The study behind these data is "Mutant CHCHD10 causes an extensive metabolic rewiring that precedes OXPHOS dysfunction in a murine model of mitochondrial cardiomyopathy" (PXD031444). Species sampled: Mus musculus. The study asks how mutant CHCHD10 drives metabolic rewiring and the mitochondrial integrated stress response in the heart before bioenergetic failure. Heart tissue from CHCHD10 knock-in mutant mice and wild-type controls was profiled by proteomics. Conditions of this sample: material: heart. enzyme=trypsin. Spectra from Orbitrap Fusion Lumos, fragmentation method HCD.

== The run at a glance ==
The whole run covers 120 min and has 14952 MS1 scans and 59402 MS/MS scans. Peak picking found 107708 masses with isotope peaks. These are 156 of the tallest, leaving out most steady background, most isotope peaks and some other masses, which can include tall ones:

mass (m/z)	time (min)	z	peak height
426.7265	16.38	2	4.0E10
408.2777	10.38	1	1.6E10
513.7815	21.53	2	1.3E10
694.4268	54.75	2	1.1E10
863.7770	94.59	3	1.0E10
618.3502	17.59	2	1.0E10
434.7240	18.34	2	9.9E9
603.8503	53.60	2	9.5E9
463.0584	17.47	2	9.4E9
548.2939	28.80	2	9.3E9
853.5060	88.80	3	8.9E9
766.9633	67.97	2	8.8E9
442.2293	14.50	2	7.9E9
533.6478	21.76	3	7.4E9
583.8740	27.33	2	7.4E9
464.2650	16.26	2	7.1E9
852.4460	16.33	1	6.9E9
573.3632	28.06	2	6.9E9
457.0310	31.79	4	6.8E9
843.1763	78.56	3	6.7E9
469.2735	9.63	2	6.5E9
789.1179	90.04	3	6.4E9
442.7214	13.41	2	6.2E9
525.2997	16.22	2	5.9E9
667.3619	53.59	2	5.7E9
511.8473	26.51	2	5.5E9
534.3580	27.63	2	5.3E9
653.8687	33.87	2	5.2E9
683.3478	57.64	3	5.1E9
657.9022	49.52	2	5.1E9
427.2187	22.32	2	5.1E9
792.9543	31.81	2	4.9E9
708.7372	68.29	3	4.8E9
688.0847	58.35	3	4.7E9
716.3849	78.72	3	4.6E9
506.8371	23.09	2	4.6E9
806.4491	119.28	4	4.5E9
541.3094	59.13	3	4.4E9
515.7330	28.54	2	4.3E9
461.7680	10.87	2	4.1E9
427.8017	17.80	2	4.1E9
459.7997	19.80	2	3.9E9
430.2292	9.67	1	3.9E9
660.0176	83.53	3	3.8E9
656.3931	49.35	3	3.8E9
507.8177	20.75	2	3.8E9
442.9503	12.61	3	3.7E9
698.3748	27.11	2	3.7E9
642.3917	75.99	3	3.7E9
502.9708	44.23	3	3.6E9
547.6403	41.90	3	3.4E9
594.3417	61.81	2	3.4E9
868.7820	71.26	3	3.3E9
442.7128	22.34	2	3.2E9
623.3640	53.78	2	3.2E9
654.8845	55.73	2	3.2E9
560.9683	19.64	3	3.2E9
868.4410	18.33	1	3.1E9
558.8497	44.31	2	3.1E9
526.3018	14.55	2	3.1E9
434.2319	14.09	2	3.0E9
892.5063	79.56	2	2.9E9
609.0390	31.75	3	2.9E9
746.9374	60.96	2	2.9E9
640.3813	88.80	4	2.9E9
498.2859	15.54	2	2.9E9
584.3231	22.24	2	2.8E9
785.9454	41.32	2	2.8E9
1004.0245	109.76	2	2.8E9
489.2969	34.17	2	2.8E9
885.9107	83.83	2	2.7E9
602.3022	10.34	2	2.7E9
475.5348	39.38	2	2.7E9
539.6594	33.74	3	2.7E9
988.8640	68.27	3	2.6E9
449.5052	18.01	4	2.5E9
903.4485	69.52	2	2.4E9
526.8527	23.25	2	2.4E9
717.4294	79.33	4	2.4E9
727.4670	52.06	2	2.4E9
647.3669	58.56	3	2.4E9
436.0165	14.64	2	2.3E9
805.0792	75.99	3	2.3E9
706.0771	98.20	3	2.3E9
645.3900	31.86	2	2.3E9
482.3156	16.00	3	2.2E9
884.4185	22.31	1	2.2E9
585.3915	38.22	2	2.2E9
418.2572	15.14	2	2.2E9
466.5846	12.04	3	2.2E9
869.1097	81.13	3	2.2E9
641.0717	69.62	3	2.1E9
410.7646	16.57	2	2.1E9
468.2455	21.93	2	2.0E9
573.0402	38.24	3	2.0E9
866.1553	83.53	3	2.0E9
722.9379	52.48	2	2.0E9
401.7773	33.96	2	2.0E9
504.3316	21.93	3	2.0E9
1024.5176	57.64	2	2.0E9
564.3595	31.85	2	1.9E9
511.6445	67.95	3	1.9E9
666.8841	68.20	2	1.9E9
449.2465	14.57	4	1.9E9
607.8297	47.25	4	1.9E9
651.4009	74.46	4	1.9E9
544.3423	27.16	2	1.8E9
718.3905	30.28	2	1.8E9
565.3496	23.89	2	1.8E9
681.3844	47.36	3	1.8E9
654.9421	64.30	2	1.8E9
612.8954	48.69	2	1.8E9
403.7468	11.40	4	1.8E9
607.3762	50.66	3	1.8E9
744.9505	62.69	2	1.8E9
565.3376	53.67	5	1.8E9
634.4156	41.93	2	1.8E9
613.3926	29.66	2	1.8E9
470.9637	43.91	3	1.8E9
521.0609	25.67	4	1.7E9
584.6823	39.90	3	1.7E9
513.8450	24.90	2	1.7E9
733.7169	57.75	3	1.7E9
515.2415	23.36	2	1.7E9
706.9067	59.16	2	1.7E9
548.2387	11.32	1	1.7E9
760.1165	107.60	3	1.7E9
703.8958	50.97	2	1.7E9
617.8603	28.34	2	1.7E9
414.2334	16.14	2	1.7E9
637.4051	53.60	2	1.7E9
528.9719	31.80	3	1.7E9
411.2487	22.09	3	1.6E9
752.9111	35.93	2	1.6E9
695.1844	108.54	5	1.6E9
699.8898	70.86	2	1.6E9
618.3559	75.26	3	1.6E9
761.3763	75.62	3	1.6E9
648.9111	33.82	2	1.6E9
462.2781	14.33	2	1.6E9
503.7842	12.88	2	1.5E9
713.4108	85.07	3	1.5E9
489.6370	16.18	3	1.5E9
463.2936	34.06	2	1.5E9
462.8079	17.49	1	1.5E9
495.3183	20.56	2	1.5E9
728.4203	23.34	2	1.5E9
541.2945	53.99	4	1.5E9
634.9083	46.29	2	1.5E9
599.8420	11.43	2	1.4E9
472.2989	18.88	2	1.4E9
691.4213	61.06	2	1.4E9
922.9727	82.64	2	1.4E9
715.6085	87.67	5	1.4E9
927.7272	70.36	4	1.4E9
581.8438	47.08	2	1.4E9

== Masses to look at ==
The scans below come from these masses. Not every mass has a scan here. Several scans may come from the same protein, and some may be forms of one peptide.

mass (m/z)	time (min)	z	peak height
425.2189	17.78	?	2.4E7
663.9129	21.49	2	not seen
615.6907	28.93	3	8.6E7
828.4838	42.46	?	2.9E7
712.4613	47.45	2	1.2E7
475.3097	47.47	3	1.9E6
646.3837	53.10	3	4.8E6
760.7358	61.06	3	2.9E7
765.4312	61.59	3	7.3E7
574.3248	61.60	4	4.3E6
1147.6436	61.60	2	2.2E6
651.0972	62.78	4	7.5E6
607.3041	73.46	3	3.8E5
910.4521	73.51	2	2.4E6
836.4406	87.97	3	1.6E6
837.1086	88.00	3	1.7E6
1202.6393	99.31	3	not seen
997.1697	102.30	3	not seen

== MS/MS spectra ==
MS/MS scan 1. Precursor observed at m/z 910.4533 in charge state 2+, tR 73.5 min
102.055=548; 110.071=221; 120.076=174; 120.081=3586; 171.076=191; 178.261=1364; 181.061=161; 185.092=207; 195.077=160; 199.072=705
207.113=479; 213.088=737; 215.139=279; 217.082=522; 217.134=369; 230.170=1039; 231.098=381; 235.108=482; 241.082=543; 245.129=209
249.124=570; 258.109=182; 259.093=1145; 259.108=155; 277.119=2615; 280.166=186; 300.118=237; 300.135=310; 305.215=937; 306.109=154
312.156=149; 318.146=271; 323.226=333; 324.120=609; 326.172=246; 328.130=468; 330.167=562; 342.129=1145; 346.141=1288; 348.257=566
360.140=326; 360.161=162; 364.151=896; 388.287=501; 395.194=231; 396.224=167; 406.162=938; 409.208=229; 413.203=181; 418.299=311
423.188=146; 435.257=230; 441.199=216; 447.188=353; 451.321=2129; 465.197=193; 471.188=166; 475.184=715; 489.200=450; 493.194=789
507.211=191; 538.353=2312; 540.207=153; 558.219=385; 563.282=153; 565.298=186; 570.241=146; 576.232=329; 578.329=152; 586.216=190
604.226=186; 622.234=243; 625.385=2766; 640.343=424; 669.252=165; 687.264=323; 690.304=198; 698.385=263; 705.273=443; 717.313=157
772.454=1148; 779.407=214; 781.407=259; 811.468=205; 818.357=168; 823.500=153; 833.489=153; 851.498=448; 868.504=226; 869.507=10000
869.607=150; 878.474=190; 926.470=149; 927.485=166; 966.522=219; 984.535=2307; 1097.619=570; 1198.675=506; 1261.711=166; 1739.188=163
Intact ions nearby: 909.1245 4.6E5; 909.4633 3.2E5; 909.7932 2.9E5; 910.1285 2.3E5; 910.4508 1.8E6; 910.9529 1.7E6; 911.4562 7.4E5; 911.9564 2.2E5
Match: ESFEETLDPFSSK(tmtpro) (firm)
Fragment assignments: 451.321 = y1 +K(tmtpro), 538.353 = y2 +S, 625.385 = y3 +S, 772.454 = y4 +F, 869.507 = y5 +P, 984.535 = y6 +D, 1097.619 = y7 +L, 1198.675 = y8 +T, 217.082 = b2 +ES, 364.151 = b3 +F, 493.194 = b4 +E, 622.234 = b5 +E, 851.498 = y5-H2O, 966.522 = y6-H2O, 199.072 = b2-H2O, 346.141 = b3-H2O, 475.184 = b4-H2O, 604.226 = b5-H2O, 705.273 = b6-H2O, 818.357 = b7-H2O, 102.055 = a1, 465.197 = a4, 185.092 = internal DP-CO, 207.113 = internal SF-CO, 213.088 = internal DP, 215.139 = internal TL, 217.134 = internal PF-CO, 231.098 = internal ET, 235.108 = internal SF, 241.082 = internal EE-H2O, 245.129 = internal PF, 249.124 = internal FE-CO, 259.093 = internal EE, 259.108 = internal FE-H2O, 277.119 = internal FE, 312.156 = internal TLD-H2O, 326.172 = internal LDP, 330.167 = internal TLD, 342.129 = internal EET-H2O, 360.140 = internal EET, 406.162 = internal FEE, 447.188 = internal DPFS, 507.211 = internal FEET, 120.081 = imm. F, 305.215 = whole tag

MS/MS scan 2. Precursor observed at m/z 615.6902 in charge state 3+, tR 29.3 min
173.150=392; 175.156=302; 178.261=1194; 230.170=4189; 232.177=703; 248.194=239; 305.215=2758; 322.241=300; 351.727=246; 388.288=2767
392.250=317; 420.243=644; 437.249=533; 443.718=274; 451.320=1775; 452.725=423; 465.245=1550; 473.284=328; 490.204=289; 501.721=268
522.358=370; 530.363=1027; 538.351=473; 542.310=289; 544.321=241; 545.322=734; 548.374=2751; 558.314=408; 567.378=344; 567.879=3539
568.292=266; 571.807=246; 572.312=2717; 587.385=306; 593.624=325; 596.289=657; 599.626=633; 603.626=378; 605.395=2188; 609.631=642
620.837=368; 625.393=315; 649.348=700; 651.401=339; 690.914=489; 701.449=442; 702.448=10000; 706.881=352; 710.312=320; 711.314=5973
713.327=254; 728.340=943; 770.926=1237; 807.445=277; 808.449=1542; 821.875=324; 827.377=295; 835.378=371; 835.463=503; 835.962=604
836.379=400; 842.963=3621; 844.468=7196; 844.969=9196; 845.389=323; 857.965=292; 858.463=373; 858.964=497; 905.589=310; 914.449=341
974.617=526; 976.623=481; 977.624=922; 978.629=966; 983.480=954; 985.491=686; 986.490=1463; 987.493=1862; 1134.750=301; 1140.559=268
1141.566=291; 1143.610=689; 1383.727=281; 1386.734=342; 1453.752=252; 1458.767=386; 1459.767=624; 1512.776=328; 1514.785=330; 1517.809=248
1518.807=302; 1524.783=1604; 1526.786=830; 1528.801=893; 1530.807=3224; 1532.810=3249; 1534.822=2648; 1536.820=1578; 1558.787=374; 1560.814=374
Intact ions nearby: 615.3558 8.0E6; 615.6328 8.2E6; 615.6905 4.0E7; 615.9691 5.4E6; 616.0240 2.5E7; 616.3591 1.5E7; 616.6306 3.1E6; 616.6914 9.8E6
Match: (tmtpro)-C(cam)MDK(tmtpro)PGPK(tmtpro) (firm)
Fragment assignments: 451.320 = y1 +K(tmtpro), 548.374 = y2 +P, 605.395 = y3 +G, 702.448 = y4 +P, 351.727 = y4++, 1134.750 = y5 +K(tmtpro), 567.879 = y5++, 625.393 = y6++ +D, 690.914 = y7++ +M, 465.245 = b1 +(tmtpro)-C(cam), 596.289 = b2 +M, 711.314 = b3 +D, 1143.610 = b4 +K(tmtpro), 572.312 = b4++, 620.837 = b5++ +P, 649.348 = b6++ +G, 530.363 = y2-H2O, 587.385 = y3-H2O, 437.249 = a1, 568.292 = a2, 305.215 = whole tag

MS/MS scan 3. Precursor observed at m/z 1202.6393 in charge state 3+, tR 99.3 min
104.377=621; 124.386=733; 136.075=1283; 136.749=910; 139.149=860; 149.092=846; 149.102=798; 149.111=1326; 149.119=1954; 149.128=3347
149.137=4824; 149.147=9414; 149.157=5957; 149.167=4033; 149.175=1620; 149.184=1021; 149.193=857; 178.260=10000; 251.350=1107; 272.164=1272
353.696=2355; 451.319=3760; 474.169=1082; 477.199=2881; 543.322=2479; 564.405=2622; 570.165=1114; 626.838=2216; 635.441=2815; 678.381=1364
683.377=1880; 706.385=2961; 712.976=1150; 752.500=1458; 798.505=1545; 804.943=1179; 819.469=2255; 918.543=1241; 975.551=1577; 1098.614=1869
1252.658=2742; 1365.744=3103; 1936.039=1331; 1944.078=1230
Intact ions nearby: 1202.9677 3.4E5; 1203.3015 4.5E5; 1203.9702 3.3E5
Match: (tmtpro)-THYIVGYNLPSYEYLYNLGDQYALK(tmtpro) (firm)
Fragment assignments: 451.319 = y1 +K(tmtpro), 564.405 = y2 +L, 635.441 = y3 +A, 798.505 = y4 +Y, 1098.614 = y7 +GDQ, 543.322 = b2 +(tmtpro)-TH, 272.164 = b2++, 706.385 = b3 +Y, 353.696 = b3++, 819.469 = b4 +I, 918.543 = b5 +V, 975.551 = b6 +G, 1252.658 = b8 +YN, 626.838 = b8++, 1365.744 = b9 +L, 683.377 = b9++, 678.381 = a3, 477.199 = internal PSYE, 136.075 = imm. Y

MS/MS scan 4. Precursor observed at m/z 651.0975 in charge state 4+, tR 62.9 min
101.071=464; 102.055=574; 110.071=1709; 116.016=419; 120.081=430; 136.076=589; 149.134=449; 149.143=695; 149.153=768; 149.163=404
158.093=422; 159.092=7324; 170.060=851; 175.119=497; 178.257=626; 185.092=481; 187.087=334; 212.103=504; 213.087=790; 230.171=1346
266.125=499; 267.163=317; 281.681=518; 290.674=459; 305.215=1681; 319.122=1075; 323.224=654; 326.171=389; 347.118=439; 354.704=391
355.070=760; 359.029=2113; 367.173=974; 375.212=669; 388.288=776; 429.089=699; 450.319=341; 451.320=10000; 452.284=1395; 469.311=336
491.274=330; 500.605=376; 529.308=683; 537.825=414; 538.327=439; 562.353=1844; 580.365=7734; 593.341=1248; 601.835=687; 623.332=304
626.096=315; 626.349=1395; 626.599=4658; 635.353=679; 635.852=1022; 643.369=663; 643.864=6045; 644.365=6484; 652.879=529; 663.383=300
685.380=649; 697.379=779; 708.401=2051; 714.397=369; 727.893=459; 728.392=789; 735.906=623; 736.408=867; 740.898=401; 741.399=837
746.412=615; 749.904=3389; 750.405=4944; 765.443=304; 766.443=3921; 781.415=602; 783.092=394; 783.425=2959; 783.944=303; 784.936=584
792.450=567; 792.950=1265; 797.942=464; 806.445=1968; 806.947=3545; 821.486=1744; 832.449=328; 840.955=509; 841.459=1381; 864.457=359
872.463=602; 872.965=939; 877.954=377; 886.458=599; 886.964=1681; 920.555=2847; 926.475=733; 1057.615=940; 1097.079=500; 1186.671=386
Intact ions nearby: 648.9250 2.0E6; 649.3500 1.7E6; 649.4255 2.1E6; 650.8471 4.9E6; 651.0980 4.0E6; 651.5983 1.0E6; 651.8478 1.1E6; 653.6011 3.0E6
Match: (tmtpro)-FQQLVHQM(ox)TELC(cam)WEK(tmtpro) (good)
Fragment assignments: 451.320 = y1 +K(tmtpro), 580.365 = y2 +E, 766.443 = y3 +W, 926.475 = y4 +C(cam), 452.284 = b1 +(tmtpro)-F, 708.401 = b3 +QQ, 821.486 = b4 +L, 920.555 = b5 +V, 1057.615 = b6 +H, 529.308 = b6++, 593.341 = b7++ +Q, 562.353 = y2-H2O, 281.681 = y2-H2O++, 375.212 = y3-NH3++, 101.071 = imm. Q, 102.055 = imm. E, 110.071 = imm. H, 120.081 = imm. F, 159.092 = imm. W, 305.215 = whole tag

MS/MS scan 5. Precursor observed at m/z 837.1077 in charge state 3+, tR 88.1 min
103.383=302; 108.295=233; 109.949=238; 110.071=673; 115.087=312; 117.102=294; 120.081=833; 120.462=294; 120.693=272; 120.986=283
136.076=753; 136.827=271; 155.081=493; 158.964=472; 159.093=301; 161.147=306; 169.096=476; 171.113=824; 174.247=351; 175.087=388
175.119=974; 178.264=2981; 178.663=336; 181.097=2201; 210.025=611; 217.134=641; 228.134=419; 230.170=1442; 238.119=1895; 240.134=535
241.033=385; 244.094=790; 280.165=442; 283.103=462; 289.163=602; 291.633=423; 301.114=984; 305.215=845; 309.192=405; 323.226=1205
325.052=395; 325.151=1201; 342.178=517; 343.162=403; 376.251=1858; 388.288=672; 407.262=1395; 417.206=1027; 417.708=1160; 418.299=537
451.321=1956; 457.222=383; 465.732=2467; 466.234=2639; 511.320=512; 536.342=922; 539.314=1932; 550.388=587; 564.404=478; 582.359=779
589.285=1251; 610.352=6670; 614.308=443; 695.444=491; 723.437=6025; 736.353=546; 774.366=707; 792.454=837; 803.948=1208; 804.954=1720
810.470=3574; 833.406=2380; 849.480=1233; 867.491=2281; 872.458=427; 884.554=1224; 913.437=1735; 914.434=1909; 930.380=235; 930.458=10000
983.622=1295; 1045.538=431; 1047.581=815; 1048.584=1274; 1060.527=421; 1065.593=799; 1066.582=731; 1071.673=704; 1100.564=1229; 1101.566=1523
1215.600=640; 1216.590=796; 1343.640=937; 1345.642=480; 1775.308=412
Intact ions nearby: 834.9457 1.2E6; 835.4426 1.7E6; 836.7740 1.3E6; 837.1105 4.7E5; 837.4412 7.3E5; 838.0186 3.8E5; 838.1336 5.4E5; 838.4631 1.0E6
Match: (tmtpro)-AYAISGPTVQDGLPPFNWNR at M+2 (firm)
Fragment assignments: 175.119 = y1 +R, 289.163 = y2 +N, 589.285 = y4 +NW, 736.353 = y5 +F, 833.406 = y6 +P, 417.206 = y6++, 930.458 = y7 +P, 465.732 = y7++, 1100.564 = y9 +GL, 1215.600 = y10 +D, 1343.640 = y11 +Q, 376.251 = b1 +(tmtpro)-A, 539.314 = b2 +Y, 610.352 = b3 +A, 723.437 = b4 +I, 810.470 = b5 +S, 867.491 = b6 +G, 1065.593 = b8 +PT, 913.437 = y7-NH3, 457.222 = y7-NH3++, 792.454 = b5-H2O, 849.480 = b6-H2O, 1047.581 = b8-H2O, 511.320 = a2, 582.359 = a3, 695.444 = a4, 155.081 = internal GP, 171.113 = internal GL, 228.134 = internal VQ, 244.094 = internal QD, 301.114 = internal QDG, 342.178 = internal PPF, 343.162 = internal VQD, 120.081 = imm. F, 136.076 = imm. Y, 159.093 = imm. W, 305.215 = whole tag, 417.708 = y6++ M+1, 466.234 = y7++ M+1, 914.434 = y7-NH3 M+1, 1048.584 = b8-H2O M+1, 1101.566 = y9 M+1

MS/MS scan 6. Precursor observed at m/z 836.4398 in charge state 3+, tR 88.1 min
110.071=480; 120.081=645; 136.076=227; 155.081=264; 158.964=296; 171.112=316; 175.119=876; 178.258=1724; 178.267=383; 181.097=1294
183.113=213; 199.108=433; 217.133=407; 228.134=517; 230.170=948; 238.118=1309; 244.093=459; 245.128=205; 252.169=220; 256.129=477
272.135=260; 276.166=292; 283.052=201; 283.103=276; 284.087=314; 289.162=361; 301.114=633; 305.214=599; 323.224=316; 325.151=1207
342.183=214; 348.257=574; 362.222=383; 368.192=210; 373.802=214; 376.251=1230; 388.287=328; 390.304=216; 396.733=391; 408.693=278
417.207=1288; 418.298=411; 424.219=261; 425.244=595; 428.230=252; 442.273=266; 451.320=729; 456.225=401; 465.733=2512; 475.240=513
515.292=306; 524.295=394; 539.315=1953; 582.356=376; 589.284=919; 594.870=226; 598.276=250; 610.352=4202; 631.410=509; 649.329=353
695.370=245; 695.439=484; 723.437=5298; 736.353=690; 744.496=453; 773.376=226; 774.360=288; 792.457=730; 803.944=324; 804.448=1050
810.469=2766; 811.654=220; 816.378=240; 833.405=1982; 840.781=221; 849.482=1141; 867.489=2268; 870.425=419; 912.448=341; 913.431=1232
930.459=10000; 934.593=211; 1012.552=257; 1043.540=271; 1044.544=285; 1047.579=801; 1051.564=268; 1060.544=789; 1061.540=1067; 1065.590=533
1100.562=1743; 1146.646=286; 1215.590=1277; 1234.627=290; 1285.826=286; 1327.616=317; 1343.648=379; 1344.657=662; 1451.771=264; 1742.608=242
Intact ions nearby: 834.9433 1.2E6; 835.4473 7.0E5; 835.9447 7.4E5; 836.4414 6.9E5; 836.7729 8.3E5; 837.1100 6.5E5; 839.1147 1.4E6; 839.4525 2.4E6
Match: (tmtpro)-AYAISGPTVQDGLPPFNWNR (firm)
Fragment assignments: 175.119 = y1 +R, 289.162 = y2 +N, 475.240 = y3 +W, 589.284 = y4 +N, 736.353 = y5 +F, 833.405 = y6 +P, 417.207 = y6++, 930.459 = y7 +P, 465.733 = y7++, 1043.540 = y8 +L, 1100.562 = y9 +G, 1215.590 = y10 +D, 1343.648 = y11 +Q, 376.251 = b1 +(tmtpro)-A, 539.315 = b2 +Y, 610.352 = b3 +A, 723.437 = b4 +I, 810.469 = b5 +S, 867.489 = b6 +G, 1065.590 = b8 +PT, 272.135 = y2-NH3, 816.378 = y6-NH3, 408.693 = y6-NH3++, 913.431 = y7-NH3, 792.457 = b5-H2O, 849.482 = b6-H2O, 1047.579 = b8-H2O, 1146.646 = b9-H2O, 348.257 = a1, 582.356 = a3, 695.439 = a4, 155.081 = internal GP, 171.112 = internal GL, 181.097 = internal PT-H2O, 199.108 = internal PT, 217.133 = internal PF-CO, 228.134 = internal VQ, 238.118 = internal GPT-H2O, 244.093 = internal QD, 245.128 = internal PF, 256.129 = internal GPT, 301.114 = internal QDG, 342.183 = internal PPF, 456.225 = internal PPFN, 120.081 = imm. F, 136.076 = imm. Y, 305.214 = whole tag, 1044.544 = y8 M+1

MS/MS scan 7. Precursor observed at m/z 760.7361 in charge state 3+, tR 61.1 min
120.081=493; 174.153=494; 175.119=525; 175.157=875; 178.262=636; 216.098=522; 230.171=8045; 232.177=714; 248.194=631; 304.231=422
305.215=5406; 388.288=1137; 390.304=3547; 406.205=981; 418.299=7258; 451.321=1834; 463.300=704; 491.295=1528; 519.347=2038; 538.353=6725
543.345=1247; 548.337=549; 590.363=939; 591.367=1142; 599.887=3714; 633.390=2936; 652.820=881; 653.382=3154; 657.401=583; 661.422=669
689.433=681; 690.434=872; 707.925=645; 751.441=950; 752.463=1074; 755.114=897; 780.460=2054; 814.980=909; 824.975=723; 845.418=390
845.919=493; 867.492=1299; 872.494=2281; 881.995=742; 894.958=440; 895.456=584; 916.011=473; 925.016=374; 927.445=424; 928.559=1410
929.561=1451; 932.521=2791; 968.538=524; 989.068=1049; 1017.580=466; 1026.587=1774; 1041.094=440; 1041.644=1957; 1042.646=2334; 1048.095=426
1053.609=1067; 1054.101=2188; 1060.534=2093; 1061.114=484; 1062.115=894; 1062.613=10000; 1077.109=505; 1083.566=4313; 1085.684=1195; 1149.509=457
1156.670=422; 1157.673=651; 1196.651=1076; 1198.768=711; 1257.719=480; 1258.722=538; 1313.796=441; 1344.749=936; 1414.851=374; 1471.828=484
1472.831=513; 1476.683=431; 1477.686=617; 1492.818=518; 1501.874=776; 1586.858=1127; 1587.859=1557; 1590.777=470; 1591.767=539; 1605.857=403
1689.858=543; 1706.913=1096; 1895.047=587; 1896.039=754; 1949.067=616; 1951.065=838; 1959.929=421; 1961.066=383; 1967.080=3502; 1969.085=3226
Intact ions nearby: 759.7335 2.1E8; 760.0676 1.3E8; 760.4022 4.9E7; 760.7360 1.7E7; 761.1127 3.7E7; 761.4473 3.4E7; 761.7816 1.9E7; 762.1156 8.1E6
Match: unknown

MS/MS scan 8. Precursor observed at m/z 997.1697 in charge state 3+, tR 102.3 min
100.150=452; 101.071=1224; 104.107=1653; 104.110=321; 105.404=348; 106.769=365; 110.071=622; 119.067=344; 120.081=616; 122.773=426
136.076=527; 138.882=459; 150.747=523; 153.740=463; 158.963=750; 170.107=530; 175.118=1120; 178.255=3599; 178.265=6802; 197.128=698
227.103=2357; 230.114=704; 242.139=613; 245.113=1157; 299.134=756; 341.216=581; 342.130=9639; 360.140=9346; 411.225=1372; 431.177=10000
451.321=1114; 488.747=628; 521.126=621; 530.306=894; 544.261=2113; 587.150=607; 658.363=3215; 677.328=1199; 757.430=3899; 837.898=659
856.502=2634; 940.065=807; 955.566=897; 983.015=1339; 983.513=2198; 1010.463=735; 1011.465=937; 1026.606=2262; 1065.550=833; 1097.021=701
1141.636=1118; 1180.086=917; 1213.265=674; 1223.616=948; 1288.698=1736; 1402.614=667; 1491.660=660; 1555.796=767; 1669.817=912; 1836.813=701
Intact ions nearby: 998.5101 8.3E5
Match: none found

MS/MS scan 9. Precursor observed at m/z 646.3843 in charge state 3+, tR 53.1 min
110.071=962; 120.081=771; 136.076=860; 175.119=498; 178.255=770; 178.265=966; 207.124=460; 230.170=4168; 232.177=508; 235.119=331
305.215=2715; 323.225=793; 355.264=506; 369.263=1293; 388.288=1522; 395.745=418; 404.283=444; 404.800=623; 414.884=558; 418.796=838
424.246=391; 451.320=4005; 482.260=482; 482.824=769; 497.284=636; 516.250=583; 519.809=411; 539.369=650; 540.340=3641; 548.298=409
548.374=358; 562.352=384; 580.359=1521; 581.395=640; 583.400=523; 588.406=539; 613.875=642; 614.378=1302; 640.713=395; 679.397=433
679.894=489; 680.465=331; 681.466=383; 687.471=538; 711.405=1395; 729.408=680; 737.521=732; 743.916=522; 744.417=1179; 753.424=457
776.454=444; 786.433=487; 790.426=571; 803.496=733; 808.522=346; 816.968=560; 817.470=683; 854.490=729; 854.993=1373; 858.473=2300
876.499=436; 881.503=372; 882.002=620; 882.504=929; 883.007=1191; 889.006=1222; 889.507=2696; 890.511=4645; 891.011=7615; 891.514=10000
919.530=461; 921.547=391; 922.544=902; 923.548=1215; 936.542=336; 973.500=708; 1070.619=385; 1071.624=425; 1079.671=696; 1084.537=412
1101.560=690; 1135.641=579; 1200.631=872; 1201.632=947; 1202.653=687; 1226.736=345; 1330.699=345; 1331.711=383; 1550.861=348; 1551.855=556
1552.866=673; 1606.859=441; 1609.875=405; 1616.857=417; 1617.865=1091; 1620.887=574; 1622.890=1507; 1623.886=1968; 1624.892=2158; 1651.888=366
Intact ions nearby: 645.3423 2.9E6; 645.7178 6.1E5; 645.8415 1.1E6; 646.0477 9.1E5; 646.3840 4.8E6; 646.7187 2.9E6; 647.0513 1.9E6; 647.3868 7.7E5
Match: (tmtpro)-K(tmtpro)VQDFMEK(tmtpro) (firm)
Fragment assignments: 451.320 = y1 +K(tmtpro), 580.359 = y2 +E, 711.405 = y3 +M, 858.473 = y4 +F, 973.500 = y5 +D, 1101.560 = y6 +Q, 1200.631 = y7 +V, 737.521 = b1 +(tmtpro)-K(tmtpro), 369.263 = b1++, 418.796 = b2++ +V, 482.824 = b3++ +Q, 1079.671 = b4 +D, 540.340 = b4++, 1226.736 = b5 +F, 613.875 = b5++, 679.397 = b6++ +M, 743.916 = b7++ +E, 562.352 = y2-H2O, 1084.537 = y6-NH3, 640.713 = precursor-NH3+++, 120.081 = imm. F, 305.215 = whole tag, 679.894 = b6++ M+1, 1201.632 = y7 M+1

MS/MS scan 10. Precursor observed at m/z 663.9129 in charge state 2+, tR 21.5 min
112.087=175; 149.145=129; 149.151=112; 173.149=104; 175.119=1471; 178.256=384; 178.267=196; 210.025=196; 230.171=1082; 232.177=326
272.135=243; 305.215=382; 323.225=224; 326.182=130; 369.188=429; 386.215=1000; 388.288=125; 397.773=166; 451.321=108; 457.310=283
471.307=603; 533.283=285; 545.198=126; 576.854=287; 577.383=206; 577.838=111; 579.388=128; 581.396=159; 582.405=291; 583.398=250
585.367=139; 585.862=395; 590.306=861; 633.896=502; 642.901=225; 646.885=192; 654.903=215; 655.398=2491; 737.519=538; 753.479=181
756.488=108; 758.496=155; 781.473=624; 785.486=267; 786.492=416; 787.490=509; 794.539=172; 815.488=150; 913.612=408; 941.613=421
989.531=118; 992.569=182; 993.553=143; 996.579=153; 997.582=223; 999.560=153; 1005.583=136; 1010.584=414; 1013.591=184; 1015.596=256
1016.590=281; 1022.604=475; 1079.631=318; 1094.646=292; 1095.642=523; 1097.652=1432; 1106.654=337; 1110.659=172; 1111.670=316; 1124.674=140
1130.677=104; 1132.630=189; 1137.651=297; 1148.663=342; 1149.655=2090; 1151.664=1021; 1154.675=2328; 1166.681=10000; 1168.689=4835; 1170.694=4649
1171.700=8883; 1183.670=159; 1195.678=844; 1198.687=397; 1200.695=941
Match: no reliable match

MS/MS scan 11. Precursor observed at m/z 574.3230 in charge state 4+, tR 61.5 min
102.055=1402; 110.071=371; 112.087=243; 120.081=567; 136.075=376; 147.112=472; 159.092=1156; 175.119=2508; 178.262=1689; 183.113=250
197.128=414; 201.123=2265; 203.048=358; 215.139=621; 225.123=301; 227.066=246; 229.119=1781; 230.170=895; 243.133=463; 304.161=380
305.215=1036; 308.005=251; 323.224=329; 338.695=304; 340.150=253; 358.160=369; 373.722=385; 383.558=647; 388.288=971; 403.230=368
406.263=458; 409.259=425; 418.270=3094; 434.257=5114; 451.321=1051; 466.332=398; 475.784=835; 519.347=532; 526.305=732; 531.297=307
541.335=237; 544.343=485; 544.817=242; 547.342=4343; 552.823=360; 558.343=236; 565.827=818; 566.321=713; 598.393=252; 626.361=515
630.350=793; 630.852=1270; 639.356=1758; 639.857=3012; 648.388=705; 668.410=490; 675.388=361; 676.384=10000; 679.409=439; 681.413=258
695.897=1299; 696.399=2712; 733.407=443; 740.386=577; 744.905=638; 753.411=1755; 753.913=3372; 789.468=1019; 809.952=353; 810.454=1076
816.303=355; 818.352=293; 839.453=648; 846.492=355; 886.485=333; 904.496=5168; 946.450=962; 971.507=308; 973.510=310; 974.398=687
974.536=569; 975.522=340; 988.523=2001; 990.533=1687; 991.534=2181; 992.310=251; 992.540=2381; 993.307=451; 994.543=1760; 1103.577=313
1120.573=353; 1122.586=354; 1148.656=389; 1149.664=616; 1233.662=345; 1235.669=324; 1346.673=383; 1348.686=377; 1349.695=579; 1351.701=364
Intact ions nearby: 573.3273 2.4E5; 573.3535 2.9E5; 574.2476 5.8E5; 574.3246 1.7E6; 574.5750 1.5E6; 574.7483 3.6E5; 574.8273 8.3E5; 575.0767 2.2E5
Match: (tmtpro)-EIEIDIEPTDK(tmtpro)VER (firm)
Fragment assignments: 175.119 = y1 +R, 304.161 = y2 +E, 403.230 = y3 +V, 418.270 = y4++ +K(tmtpro), 475.784 = y5++ +D, 526.305 = y6++ +T, 1148.656 = y7 +P, 383.558 = y7+++, 639.356 = y8++ +E, 695.897 = y9++ +I, 753.411 = y10++ +D, 809.952 = y11++ +I, 434.257 = b1 +(tmtpro)-E, 547.342 = b2 +I, 676.384 = b3 +E, 789.468 = b4 +I, 904.496 = b5 +D, 565.827 = y7-H2O++, 566.321 = y7-NH3++, 630.350 = y8-H2O++, 744.905 = y10-NH3++, 886.485 = b5-H2O, 406.263 = a1, 519.347 = a2, 648.388 = a3, 201.123 = internal ID-CO, 215.139 = internal IE-CO, 225.123 = internal IE-H2O, 229.119 = internal ID, 243.133 = internal IE, 340.150 = internal EID-H2O, 358.160 = internal EID, 102.055 = imm. E, 112.087 = imm. R-NH3, 305.215 = whole tag

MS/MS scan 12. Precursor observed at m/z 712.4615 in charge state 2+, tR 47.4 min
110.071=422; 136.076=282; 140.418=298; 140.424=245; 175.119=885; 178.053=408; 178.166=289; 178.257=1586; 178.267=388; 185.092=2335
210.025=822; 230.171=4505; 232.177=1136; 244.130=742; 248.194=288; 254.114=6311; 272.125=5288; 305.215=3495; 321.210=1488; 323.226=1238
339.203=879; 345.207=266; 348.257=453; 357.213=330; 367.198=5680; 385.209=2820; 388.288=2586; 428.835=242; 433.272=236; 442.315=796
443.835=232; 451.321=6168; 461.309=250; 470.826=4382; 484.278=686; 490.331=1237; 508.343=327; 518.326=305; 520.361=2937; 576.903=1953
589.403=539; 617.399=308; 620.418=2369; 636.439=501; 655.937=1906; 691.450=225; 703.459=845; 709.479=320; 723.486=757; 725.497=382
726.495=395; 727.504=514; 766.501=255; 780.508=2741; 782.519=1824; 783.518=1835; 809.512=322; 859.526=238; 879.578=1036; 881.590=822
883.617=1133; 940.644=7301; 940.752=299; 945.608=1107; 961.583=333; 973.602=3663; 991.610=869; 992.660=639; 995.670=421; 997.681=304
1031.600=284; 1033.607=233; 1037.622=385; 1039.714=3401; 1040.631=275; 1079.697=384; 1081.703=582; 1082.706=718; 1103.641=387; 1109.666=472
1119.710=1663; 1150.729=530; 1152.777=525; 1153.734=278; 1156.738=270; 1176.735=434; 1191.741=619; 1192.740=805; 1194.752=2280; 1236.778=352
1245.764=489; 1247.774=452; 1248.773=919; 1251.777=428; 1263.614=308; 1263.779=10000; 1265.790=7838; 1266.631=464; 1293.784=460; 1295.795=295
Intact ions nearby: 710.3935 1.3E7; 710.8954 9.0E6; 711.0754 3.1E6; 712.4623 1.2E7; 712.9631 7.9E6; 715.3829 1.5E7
Match: (ac)-AASLVGK(tmtpro)K(tmtpro) (firm)
Fragment assignments: 451.321 = y1 +K(tmtpro), 883.617 = y2 +K(tmtpro), 940.644 = y3 +G, 1039.714 = y4 +V, 520.361 = y4++, 576.903 = y5++ +L, 620.418 = y6++ +S, 655.937 = y7++ +A, 185.092 = b2 +(ac)-AA, 272.125 = b3 +S, 385.209 = b4 +L, 484.278 = b5 +V, 973.602 = b7 +GK(tmtpro), 254.114 = b3-H2O, 367.198 = b4-H2O, 244.130 = a3, 357.213 = a4, 945.608 = a7, 703.459 = precursor-H2O++, 490.331 = internal GK(tmtpro), 589.403 = internal VGK(tmtpro), 305.215 = whole tag

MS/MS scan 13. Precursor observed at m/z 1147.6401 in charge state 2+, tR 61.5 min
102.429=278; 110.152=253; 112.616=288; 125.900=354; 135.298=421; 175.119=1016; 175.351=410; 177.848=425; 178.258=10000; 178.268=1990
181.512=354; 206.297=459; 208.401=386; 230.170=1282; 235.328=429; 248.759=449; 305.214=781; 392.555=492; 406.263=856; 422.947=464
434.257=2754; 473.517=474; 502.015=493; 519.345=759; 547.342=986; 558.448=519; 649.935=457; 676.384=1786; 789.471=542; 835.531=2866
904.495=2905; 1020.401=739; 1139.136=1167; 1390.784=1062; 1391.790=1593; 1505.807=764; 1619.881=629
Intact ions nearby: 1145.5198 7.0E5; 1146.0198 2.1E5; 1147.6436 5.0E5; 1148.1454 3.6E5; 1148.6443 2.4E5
The same neutral mass as scan 11, in a different charge state and at about the same time. The peaks in common include that scan's b1, b2, b3, b4, b5 and y1.
Match: (tmtpro)-EIEIDIEPTDK(tmtpro)VER (firm)
Fragment assignments: 175.119 = y1 +R, 835.531 = y4 +K(tmtpro)VE, 1390.784 = y9, 1505.807 = y10 +D, 434.257 = b1 +(tmtpro)-E, 547.342 = b2 +I, 676.384 = b3 +E, 789.471 = b4 +I, 904.495 = b5 +D, 406.263 = a1, 519.345 = a2, 1139.136 = precursor-NH3++, 305.214 = whole tag, 1391.790 = y9 M+1

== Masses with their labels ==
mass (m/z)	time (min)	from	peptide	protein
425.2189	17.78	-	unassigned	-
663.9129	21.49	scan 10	unassigned	-
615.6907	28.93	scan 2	(tmtpro)-C(cam)MDK(tmtpro)PGPK(tmtpro)	Timm8a1
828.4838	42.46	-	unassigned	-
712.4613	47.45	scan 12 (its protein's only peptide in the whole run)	(ac)-AASLVGK(tmtpro)K(tmtpro)	Itpa (rests on one peptide)
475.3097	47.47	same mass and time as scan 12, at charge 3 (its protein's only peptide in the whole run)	(ac)-AASLVGK(tmtpro)K(tmtpro)	Itpa (rests on one peptide)
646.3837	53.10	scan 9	(tmtpro)-K(tmtpro)VQDFMEK(tmtpro)	Plbd1
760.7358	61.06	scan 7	unassigned	-
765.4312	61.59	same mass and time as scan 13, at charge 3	(tmtpro)-EIEIDIEPTDK(tmtpro)VER	Nedd8
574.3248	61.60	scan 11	(tmtpro)-EIEIDIEPTDK(tmtpro)VER	Nedd8
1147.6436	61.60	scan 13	(tmtpro)-EIEIDIEPTDK(tmtpro)VER	Nedd8
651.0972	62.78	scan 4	(tmtpro)-FQQLVHQM(ox)TELC(cam)WEK(tmtpro)	Timm8a1
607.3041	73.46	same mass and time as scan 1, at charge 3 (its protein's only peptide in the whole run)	ESFEETLDPFSSK(tmtpro)	F13a1 (rests on one peptide)
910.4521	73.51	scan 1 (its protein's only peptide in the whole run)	ESFEETLDPFSSK(tmtpro)	F13a1 (rests on one peptide)
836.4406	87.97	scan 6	(tmtpro)-AYAISGPTVQDGLPPFNWNR	Plbd1
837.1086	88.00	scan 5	(tmtpro)-AYAISGPTVQDGLPPFNWNR at M+2	Plbd1
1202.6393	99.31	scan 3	(tmtpro)-THYIVGYNLPSYEYLYNLGDQYALK(tmtpro)	Rpn1
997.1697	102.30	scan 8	unassigned	-

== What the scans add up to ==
- Scans 2 and 4: 2 peptides of Mitochondrial import inner membrane translocase subunit Tim8 A (Timm8a1, Q9WVA2). These scans cover residues 32-54 of its 97 residues.
- Scans 5, 6 and 9: 2 peptides of Phospholipase B-like 1 (Plbd1, Q8VCI0). These scans cover residues 135-142 and 506-525 of its 550 residues.